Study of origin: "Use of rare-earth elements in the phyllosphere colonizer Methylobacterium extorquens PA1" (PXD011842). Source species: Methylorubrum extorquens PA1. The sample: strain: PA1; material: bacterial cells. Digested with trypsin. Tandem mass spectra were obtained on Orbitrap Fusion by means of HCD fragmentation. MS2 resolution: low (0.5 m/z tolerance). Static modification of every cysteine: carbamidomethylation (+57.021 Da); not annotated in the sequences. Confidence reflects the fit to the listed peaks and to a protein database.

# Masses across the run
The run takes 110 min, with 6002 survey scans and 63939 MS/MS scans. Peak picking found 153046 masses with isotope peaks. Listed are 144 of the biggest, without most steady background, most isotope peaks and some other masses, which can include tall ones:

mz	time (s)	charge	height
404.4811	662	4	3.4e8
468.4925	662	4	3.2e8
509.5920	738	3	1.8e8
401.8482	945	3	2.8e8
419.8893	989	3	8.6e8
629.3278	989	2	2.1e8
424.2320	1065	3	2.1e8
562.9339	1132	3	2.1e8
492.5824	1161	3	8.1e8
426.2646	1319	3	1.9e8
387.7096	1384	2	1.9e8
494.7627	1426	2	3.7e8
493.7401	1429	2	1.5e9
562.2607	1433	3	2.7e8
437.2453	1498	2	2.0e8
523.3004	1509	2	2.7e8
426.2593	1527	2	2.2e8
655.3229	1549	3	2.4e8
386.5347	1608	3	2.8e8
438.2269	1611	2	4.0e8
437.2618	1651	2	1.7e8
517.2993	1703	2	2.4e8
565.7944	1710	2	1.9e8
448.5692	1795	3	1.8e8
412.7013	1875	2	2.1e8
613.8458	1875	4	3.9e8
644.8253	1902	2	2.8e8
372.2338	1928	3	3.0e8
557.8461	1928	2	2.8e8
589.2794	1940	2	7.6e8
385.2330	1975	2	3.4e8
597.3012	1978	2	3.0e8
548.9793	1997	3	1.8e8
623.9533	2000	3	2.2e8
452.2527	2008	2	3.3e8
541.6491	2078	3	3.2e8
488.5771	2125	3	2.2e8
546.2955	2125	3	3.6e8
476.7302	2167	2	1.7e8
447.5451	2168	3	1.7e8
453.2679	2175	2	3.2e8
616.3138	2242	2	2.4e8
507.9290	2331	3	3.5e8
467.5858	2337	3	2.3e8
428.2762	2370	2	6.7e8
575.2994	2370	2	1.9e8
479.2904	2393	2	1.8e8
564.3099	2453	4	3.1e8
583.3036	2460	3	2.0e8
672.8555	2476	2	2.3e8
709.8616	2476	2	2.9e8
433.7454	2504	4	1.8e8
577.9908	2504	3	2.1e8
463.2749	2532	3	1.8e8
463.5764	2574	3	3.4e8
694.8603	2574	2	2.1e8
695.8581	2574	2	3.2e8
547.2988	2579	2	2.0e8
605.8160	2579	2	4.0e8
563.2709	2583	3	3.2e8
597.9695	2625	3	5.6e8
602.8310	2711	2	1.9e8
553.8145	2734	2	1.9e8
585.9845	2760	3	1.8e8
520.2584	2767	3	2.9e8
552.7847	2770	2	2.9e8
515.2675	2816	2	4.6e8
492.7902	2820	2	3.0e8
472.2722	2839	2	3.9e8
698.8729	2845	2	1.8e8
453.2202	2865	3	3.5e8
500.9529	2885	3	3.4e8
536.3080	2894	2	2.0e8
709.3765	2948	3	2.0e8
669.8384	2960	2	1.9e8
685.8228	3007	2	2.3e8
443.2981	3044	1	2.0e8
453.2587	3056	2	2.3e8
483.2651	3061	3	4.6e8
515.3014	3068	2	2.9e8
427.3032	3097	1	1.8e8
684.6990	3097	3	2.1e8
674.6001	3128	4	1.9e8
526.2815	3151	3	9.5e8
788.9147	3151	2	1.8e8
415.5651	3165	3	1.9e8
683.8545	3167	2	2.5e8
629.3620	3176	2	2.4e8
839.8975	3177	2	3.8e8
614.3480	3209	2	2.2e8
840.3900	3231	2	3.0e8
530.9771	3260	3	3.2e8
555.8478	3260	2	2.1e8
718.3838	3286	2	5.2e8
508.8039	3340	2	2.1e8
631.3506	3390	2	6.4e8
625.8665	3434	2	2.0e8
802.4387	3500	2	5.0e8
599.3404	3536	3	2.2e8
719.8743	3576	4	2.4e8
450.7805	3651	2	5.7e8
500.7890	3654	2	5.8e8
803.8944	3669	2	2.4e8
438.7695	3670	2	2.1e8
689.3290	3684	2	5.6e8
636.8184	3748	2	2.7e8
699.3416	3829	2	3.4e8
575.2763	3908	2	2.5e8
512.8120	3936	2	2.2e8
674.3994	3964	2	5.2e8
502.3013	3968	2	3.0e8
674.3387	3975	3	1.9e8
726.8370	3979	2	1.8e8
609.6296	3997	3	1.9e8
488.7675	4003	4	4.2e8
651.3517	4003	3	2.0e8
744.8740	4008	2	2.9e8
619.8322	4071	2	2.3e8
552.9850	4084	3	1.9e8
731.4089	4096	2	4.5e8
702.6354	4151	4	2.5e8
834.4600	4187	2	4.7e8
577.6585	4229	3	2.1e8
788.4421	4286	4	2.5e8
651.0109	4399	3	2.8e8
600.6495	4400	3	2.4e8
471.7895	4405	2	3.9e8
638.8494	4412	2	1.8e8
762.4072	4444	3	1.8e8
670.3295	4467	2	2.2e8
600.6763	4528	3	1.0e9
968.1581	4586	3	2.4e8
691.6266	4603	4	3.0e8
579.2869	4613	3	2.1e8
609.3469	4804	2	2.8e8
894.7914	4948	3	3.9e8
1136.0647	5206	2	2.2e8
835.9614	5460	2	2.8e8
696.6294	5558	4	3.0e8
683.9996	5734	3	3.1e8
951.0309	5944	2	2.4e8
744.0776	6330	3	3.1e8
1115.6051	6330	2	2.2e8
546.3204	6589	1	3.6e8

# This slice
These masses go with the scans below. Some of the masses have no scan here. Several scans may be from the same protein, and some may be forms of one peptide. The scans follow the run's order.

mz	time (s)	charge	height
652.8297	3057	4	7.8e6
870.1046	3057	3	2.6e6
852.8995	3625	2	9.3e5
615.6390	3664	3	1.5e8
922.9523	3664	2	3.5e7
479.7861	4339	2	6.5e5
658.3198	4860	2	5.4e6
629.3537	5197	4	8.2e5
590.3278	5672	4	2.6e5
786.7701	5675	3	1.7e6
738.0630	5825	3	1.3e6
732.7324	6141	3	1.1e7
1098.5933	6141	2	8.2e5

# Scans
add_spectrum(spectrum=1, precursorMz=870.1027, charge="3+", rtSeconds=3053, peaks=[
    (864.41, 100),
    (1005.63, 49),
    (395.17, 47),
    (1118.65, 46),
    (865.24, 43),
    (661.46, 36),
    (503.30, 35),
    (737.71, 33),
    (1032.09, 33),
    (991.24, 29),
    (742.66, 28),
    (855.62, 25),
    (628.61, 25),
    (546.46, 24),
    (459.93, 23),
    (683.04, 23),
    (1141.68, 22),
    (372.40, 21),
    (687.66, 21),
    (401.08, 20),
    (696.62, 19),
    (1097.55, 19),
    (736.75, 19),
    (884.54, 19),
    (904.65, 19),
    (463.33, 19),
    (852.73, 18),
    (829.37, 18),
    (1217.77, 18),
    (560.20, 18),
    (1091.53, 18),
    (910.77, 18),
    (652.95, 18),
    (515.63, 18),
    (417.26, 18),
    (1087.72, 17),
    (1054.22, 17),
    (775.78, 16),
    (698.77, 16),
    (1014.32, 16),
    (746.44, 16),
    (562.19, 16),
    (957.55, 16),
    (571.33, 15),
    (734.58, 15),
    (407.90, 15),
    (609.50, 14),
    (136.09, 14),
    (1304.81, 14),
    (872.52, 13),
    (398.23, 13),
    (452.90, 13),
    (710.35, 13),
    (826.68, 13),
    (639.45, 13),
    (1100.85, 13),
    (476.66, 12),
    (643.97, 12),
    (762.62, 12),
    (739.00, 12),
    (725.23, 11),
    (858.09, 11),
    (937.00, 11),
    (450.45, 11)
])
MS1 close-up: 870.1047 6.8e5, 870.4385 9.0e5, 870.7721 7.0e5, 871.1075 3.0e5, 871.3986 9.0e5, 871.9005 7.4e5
Assignment: ARSTVIGGVNADYSVLTDKDEAGNR - 99%
Fragment annotation: 136.09 is immonium Y | 395.17 is y7++ | 417.26 is y4 | 452.90 is y8++ | 503.30 is y9++ | 515.63 is b5 | 546.46 is y5 | 560.20 is y10++ | 571.33 is b12++ | 609.50 is y11++ | 628.61 is b6 | 643.97 is b13-H2O++ or y12-H2O++ | 652.95 is y12++ or b13++ | 661.46 is y6 | 687.66 is b14-H2O++ | 696.62 is b14++ | 734.58 is y13++ | 742.66 is b8 | 864.41 is precursor-H2O+++ | 884.54 is y16++ | 904.65 is y8 | 910.77 is b18++ | 991.24 is y19++ | 1005.63 is y9 | 1032.09 is b20++ | 1087.72 is b21-H2O++ | 1118.65 is y10 | 1141.68 is b12 | 1217.77 is y11 or b24++ | 1304.81 is y12 or b13

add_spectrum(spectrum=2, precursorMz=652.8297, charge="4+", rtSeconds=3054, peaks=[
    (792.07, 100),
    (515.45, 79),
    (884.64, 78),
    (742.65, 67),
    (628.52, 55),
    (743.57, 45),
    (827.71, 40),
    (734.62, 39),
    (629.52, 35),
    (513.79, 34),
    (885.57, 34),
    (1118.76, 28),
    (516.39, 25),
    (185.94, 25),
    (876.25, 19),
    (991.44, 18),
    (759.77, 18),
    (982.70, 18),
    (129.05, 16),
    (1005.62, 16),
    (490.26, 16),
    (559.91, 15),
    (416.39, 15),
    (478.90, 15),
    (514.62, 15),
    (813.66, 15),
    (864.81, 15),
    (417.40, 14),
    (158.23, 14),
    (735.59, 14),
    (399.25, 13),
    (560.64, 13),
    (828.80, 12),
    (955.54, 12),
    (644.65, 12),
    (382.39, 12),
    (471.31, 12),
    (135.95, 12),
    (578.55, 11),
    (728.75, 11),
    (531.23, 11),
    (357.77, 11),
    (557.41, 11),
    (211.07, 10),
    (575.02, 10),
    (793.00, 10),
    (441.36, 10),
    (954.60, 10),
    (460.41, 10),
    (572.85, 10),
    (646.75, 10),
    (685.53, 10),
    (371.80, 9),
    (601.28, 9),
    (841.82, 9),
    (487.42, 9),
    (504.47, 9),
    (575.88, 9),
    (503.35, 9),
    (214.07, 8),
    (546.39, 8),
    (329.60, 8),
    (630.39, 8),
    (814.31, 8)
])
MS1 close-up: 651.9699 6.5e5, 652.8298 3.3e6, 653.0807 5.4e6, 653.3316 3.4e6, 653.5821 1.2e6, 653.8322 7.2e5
Same neutral mass as scan 1, in a different charge state and at about the same time. Recurring here: scan 1's y5, y9, y9++, y10, y10++, y13++, y16++ and y19++.
Assignment: ARSTVIGGVNADYSVLTDKDEAGNR - 99%
Fragment annotation: 158.23 is y1-NH3 or b3++ | 371.80 is b8++ | 416.39 is b4 | 417.40 is y4 | 487.42 is a5 | 503.35 is y9++ | 513.79 is b11++ | 515.45 is b5 | 516.39 is b5 isotope | 546.39 is y5 | 559.91 is y10++ | 628.52 is b6 | 685.53 is b7 | 734.62 is y13++ | 742.65 is b8 | 792.07 is y14++ | 813.66 is a9 | 827.71 is y15++ | 884.64 is y16++ | 991.44 is y19++ | 1005.62 is y9 | 1118.76 is y10

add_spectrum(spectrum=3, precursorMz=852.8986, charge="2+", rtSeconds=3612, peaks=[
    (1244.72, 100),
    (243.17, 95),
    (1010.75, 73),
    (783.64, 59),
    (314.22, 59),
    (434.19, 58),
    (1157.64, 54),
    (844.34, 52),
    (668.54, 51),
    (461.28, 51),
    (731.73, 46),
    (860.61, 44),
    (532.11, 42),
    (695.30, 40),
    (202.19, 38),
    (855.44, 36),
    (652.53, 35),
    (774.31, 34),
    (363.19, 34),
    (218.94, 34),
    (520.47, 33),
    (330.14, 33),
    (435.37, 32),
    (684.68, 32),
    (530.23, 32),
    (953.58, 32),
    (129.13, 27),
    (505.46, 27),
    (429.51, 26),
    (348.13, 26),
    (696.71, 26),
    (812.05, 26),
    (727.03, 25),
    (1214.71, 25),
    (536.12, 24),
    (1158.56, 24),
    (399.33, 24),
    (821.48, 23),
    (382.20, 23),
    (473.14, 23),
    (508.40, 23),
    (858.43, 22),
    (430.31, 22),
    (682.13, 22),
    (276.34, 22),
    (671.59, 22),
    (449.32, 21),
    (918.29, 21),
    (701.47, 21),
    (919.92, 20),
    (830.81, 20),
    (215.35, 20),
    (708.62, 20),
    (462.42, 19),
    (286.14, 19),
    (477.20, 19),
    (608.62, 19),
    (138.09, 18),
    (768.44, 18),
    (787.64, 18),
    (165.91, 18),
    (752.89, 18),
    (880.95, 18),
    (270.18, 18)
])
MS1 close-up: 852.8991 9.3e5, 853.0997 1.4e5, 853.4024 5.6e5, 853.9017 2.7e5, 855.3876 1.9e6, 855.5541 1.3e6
Assignment: LEAM[+15.9949]SFGVADYAASTR - 99%
Fragment annotation: 215.35 is a2 | 243.17 is b2 | 276.34 is y2 | 286.14 is a3 | 314.22 is b3 | 363.19 is y3 | 434.19 is y4 | 461.28 is b4 | 462.42 is b4 isotope | 505.46 is y5 | 530.23 is b5-H2O | 668.54 is y6 | 695.30 is b6 | 696.71 is y13++ | 783.64 is y7 | 844.34 is precursor-H2O++ | 953.58 is y9 | 1010.75 is y10 | 1157.64 is y11 | 1158.56 is y11 isotope | 1244.72 is y12

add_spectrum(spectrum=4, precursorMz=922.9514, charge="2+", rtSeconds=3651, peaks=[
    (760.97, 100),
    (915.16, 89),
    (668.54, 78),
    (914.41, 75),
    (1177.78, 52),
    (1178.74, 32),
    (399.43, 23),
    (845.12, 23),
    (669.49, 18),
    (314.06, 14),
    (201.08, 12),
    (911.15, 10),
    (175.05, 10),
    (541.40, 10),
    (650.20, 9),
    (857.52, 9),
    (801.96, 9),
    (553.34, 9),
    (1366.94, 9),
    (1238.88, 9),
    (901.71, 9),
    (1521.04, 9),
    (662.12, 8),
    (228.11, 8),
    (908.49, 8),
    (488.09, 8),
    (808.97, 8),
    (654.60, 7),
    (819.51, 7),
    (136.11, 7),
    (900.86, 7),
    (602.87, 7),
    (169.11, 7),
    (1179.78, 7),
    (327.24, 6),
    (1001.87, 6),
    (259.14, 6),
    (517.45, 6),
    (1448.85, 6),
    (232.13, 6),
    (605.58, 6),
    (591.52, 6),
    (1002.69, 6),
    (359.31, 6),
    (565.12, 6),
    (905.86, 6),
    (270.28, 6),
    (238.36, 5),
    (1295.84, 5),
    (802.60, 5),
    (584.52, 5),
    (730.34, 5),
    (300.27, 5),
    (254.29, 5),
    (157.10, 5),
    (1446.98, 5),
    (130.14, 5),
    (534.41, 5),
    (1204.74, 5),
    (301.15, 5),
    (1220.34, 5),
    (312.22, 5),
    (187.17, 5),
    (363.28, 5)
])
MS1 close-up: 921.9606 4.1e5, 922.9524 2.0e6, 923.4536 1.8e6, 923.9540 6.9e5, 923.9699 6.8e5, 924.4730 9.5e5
Assignment: RLEAMSFGVADYAASTR - 90%
Fragment annotation: 136.11 is immonium Y | 175.05 is y1 | 270.28 is b2 | 363.28 is y3 | 399.43 is b3 | 584.52 is b5-NH3 | 662.12 is b12-H2O++ | 668.54 is y6 | 669.49 is y6 isotope | 845.12 is y16++ | 914.41 is precursor-H2O++ | 1177.78 is b11 | 1178.74 is b11 isotope | 1446.98 is y14

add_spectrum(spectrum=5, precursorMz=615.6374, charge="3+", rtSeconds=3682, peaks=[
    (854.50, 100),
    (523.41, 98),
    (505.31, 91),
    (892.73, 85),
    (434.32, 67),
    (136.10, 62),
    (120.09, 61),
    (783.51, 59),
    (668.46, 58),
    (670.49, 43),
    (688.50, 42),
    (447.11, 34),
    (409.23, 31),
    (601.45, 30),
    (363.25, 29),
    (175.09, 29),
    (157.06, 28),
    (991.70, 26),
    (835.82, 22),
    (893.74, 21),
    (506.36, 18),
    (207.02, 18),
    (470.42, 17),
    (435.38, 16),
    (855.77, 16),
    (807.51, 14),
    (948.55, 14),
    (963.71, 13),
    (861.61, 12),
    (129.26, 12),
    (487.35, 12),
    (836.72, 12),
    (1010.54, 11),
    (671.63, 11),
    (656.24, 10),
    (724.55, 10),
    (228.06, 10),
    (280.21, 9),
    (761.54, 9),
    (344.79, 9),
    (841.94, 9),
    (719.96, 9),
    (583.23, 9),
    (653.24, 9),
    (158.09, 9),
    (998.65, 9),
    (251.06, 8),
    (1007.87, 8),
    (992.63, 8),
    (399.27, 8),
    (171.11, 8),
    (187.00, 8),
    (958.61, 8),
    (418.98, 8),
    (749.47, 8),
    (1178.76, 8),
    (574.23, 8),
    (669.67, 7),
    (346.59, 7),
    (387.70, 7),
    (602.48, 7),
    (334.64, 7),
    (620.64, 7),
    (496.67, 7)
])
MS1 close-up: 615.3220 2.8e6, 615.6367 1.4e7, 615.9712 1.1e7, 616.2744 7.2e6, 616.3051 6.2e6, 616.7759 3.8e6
Same neutral mass as scan 4, in a different charge state. The peaks in common include that scan's b3, y3 and y6.
Assignment: RLEAMSFGVADYAASTR - 99%
Fragment annotation: 120.09 is immonium F | 129.26 is a1 | 136.10 is immonium Y | 344.79 is b6++ | 363.25 is y3 | 399.27 is b3 | 434.32 is y4 | 435.38 is y4 isotope | 447.11 is b8++ | 470.42 is b4 | 487.35 is y5-H2O or b9-H2O++ | 496.67 is b9++ | 505.31 is y5 | 506.36 is y5 isotope | 601.45 is b5 | 602.48 is b5 isotope | 668.46 is y6 | 670.49 is b6-H2O | 671.63 is b6-H2O isotope | 688.50 is b6 or y13++ | 783.51 is y7 | 807.51 is a7 | 854.50 is y8 | 991.70 is b9 | 992.63 is b9 isotope | 1010.54 is y10

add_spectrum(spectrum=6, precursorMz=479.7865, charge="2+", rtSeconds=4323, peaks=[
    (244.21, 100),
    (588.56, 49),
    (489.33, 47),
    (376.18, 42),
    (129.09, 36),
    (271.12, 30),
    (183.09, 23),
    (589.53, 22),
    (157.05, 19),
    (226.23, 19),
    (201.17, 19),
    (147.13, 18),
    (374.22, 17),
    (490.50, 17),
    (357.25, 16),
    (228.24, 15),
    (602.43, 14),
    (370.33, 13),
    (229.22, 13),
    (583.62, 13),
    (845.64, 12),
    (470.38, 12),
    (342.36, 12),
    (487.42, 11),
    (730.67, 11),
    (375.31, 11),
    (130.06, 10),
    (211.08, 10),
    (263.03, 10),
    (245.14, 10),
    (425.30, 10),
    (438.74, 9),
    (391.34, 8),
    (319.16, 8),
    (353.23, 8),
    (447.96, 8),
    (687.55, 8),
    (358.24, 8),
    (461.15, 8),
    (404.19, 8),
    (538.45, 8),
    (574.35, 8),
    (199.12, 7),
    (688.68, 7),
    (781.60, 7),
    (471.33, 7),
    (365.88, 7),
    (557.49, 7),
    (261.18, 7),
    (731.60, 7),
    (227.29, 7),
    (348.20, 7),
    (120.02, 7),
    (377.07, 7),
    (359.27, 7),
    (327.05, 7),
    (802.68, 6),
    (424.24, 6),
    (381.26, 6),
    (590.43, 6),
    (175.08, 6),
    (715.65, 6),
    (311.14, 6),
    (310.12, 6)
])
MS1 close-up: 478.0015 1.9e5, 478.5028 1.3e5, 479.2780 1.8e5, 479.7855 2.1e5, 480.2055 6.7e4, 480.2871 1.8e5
Assignment: LDM[+15.9949]ILIPK - 99%
Fragment annotation: 129.09 is y1-H2O | 147.13 is y1 | 201.17 is a2 | 211.08 is b2-H2O | 226.23 is y2-H2O | 244.21 is y2 | 348.20 is a3 | 357.25 is y3 | 365.88 is y6++ | 376.18 is b3 | 377.07 is b3 isotope | 470.38 is y4 | 489.33 is b4 | 490.50 is b4 isotope | 583.62 is y5 | 602.43 is b5 | 715.65 is b6 | 730.67 is y6 | 845.64 is y7

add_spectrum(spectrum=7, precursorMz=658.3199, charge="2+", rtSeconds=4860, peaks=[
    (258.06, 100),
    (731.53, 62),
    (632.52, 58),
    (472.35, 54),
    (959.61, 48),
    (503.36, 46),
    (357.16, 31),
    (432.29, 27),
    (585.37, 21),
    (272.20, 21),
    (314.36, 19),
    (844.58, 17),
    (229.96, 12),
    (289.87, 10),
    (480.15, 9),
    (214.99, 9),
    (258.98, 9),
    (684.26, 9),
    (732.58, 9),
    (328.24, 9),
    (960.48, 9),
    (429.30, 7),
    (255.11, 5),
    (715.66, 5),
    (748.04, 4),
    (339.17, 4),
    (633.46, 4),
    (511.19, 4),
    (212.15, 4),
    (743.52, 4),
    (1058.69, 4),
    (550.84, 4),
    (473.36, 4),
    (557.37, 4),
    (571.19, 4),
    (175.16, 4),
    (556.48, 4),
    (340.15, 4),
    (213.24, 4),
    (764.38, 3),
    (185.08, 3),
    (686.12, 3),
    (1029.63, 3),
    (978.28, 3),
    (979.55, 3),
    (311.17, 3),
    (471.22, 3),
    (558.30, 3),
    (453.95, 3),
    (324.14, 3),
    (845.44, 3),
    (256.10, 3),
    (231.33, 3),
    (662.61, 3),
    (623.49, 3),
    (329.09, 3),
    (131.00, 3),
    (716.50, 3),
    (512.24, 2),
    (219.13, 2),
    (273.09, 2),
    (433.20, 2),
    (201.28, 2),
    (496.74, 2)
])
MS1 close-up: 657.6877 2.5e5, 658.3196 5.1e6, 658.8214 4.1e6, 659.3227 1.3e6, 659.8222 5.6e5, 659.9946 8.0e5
Assignment: [+43.0058]-DVVDIVEACPR - 80%; something else - 20%
Fragment annotation: 131.00 is a1 | 175.16 is y1 | 258.06 is b2 | 272.20 is y2 | 339.17 is b3-H2O | 357.16 is b3 | 432.29 is y3 | 433.20 is y3 isotope | 472.35 is b4 | 473.36 is b4 isotope | 480.15 is y8++ | 503.36 is y4 | 557.37 is a5 | 585.37 is b5 | 632.52 is y5 | 633.46 is y5 isotope | 684.26 is b6 | 731.53 is y6 | 732.58 is y6 isotope | 844.58 is y7 | 845.44 is y7 isotope | 959.61 is y8 | 960.48 is y8 isotope | 1058.69 is y9

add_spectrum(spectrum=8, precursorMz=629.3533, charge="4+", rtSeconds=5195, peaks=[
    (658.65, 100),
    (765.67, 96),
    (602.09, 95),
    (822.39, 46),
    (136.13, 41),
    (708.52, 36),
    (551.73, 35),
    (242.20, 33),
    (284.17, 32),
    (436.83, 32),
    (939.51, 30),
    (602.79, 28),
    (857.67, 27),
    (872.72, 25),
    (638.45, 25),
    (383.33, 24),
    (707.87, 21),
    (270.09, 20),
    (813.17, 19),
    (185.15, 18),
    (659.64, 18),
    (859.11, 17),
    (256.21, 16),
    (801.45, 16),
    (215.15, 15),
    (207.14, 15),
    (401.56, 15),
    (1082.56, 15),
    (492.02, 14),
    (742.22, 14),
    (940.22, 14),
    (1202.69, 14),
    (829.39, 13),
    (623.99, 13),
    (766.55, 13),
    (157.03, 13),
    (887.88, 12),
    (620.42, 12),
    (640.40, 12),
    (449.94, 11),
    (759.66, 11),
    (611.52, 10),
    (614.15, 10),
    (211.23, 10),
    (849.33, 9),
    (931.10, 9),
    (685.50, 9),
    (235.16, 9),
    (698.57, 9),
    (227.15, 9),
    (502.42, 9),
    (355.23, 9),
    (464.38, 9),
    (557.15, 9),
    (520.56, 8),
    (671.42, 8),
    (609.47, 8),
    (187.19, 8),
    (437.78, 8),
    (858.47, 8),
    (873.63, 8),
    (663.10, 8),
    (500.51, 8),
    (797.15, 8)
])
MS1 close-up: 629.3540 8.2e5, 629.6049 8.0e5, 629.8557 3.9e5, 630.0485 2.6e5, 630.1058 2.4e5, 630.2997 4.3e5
Assignment: VGVPADVYAIDVLTTQIEQAKKR - 99%
Fragment annotation: 136.13 is immonium Y | 256.21 is b3 | 436.83 is y7++ or b9++ | 502.42 is y4 | 551.73 is y9++ | 602.09 is y10++ | 620.42 is b7-H2O | 638.45 is b7 | 658.65 is y11++ | 698.57 is b14-H2O++ | 707.87 is y12++ or b14++ | 759.66 is y6 | 765.67 is y13++ | 801.45 is b8 | 813.17 is b16-H2O++ or y14-H2O++ | 822.39 is y14++ or b16++ | 857.67 is y15++ | 939.51 is y16++ | 1202.69 is y10

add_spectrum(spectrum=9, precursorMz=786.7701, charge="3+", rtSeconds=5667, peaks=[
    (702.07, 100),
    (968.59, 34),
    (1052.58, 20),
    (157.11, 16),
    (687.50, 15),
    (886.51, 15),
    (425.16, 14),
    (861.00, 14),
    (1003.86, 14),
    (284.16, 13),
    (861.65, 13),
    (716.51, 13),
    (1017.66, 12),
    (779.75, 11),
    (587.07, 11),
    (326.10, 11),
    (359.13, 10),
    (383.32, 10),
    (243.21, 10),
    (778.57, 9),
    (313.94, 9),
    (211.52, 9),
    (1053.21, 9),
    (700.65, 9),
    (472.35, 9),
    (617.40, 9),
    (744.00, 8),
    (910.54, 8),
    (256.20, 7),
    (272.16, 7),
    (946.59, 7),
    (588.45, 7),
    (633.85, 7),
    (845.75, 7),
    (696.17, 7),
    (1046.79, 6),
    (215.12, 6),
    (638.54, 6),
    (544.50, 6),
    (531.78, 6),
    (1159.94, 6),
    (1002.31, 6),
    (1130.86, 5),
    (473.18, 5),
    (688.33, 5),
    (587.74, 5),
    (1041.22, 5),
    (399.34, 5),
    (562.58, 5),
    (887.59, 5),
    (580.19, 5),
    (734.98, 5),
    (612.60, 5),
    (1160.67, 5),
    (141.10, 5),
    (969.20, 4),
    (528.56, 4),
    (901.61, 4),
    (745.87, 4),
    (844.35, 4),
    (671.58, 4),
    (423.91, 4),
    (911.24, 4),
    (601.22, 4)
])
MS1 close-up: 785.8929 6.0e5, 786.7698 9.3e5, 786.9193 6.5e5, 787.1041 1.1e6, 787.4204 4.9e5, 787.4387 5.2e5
Against scan 8, this peptide measures about 156.10 Da lighter. Recurring here: that scan's b3 and b7. Moved by the same mass, divided by the ion's charge: that scan's y13++ to 687.50 (y12++ here), y15++ to 779.75 (y14++ here), y16++ to 861.00 (y15++ here).
Assignment: VGVPADVYAIDVLTTQIEQAKK - 99%
Fragment annotation: 157.11 is b2 | 256.20 is b3 | 638.54 is b7 | 687.50 is y12++ | 702.07 is y19+++ | 716.51 is y6 | 744.00 is y13++ | 779.75 is y14++ | 861.00 is y15++ | 910.54 is y16++ | 1003.86 is y18++

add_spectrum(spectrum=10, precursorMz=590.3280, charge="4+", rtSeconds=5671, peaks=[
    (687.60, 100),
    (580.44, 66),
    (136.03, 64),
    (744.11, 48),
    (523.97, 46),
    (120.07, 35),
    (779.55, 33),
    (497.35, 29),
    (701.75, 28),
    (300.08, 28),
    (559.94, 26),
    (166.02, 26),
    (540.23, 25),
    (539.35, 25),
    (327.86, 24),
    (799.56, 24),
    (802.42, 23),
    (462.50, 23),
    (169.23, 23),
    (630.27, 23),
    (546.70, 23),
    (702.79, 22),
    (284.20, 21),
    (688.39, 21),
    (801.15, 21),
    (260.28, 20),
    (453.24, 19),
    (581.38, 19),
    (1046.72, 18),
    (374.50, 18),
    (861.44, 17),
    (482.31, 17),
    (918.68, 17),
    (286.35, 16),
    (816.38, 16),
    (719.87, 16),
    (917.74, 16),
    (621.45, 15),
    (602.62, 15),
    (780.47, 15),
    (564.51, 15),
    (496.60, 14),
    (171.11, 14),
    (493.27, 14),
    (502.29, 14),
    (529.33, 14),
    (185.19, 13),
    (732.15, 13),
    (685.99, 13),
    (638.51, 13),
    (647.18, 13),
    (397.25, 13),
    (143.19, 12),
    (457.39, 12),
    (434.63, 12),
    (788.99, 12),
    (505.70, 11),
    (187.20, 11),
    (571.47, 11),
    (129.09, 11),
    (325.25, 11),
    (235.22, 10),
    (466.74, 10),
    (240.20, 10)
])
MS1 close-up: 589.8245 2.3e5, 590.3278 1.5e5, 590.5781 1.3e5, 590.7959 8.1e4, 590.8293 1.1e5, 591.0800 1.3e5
Same neutral mass as scan 9, at another charge and at about the same time. Shared peaks include that scan's b7, y12++, y13++, y14++ and y15++.
Assignment: VGVPADVYAIDVLTTQIEQAKK - 90%
Fragment annotation: 129.09 is a2 or y1-H2O | 136.03 is immonium Y | 523.97 is y9++ | 539.35 is b6 | 580.44 is y10++ | 630.27 is y11++ | 638.51 is b7 | 687.60 is y12++ | 744.11 is y13++ | 779.55 is y14++ | 861.44 is y15++ | 1046.72 is y9

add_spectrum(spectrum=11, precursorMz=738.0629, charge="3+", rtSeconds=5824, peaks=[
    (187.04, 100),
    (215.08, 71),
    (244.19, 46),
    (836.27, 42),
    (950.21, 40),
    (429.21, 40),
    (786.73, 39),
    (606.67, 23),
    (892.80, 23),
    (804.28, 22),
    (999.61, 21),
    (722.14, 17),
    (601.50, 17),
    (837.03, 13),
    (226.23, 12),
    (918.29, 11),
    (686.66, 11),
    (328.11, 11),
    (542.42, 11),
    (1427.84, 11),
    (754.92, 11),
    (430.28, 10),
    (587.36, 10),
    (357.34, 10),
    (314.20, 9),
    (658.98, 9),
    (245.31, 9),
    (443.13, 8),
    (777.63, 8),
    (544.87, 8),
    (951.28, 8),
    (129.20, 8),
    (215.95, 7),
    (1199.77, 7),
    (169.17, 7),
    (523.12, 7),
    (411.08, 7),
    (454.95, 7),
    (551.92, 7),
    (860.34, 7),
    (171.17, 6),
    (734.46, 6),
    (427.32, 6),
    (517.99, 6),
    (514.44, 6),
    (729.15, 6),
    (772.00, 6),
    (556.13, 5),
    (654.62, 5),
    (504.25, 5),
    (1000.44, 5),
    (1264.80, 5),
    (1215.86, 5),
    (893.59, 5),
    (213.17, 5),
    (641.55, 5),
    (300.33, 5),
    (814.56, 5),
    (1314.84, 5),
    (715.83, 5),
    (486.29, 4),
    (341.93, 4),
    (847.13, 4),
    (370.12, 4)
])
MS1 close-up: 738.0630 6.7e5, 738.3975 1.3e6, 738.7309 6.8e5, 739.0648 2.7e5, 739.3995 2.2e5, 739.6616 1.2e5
Assignment: DVVDIVEACPRLDM[+15.9949]ILIPK - 99%
Fragment annotation: 129.20 is y1-H2O | 187.04 is a2 | 215.08 is b2 | 226.23 is y2-H2O | 244.19 is y2 | 314.20 is b3 | 357.34 is y3 | 429.21 is b4 | 430.28 is b4 isotope | 542.42 is b5 | 606.67 is y10++ | 686.66 is y11++ | 722.14 is y12++ | 777.63 is y13-H2O++ | 786.73 is y13++ | 836.27 is y14++ | 892.80 is y15++ | 950.21 is y16++ | 999.61 is y17++

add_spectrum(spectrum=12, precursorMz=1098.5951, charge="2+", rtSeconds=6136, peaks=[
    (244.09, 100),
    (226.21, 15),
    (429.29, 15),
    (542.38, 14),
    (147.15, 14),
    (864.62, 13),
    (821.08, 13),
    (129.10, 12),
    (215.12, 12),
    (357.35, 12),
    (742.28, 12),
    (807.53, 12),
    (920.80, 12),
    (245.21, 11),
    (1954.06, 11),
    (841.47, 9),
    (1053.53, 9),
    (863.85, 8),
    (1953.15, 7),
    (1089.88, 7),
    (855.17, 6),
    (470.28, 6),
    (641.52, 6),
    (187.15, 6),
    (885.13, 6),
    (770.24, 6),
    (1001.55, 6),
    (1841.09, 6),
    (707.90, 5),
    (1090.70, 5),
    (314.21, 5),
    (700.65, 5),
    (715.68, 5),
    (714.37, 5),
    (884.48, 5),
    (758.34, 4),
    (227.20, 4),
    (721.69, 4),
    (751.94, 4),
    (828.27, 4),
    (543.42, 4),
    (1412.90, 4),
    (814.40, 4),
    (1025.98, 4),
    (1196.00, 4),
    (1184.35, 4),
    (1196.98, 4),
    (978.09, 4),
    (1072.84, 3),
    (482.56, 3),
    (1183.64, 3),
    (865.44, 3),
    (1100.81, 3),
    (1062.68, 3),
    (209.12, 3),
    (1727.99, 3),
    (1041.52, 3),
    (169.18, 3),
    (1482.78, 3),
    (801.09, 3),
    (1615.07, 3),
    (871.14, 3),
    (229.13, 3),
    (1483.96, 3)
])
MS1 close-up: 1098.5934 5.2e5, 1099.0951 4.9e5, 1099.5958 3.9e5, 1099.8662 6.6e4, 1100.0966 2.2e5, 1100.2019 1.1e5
Relative to scan 11, the neutral mass is about 15.99 Da lighter. Shared peaks include scan 11's b2, b3, b4, b5, y2 and y3. Shifted by that mass, divided by the ion's charge: scan 11's y15++ to 884.48.
Assignment: DVVDIVEACPRLDMILIPK - 99%
Fragment annotation: 129.10 is y1-H2O | 147.15 is y1 | 187.15 is a2 | 215.12 is b2 | 226.21 is y2-H2O | 244.09 is y2 | 314.21 is b3 | 357.35 is y3 | 429.29 is b4 | 470.28 is y4 | 542.38 is b5 | 543.42 is b5 isotope | 641.52 is b6 | 742.28 is b13++ or a7 | 807.53 is b14++ | 841.47 is b8 | 863.85 is b15++ | 884.48 is y15++ | 920.80 is b16++ | 1001.55 is b9 | 1089.88 is precursor-H2O++ | 1482.78 is b13 | 1483.96 is b13 isotope | 1953.15 is b17

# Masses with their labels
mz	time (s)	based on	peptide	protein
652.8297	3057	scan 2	ARSTVIGGVNADYSVLTDKDEAGNR	mclA
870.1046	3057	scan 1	ARSTVIGGVNADYSVLTDKDEAGNR	mclA
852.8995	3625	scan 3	LEAM[+15.9949]SFGVADYAASTR	mclA
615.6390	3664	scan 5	RLEAMSFGVADYAASTR	mclA
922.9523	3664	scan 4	RLEAMSFGVADYAASTR	mclA
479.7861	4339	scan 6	LDM[+15.9949]ILIPK	mclA
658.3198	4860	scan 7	[+43.0058]-DVVDIVEACPR (uncertain)	mclA, if the peptide is right
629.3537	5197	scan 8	VGVPADVYAIDVLTTQIEQAKKR	mclA
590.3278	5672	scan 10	VGVPADVYAIDVLTTQIEQAKK	mclA
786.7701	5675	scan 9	VGVPADVYAIDVLTTQIEQAKK	mclA
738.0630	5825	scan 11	DVVDIVEACPRLDM[+15.9949]ILIPK	mclA
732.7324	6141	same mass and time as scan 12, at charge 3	DVVDIVEACPRLDMILIPK	mclA
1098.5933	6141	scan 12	DVVDIVEACPRLDMILIPK	mclA

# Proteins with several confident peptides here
- Scans 1, 2, 3, 4, 5, 6, 8, 9, 10, 11 and 12: 7 peptides of CoA ester lyase (mclA, P71503, Methylorubrum extorquens). These scans cover residues 88-129 and 157-198 of its 324 residues. Scan 7 may belong here too.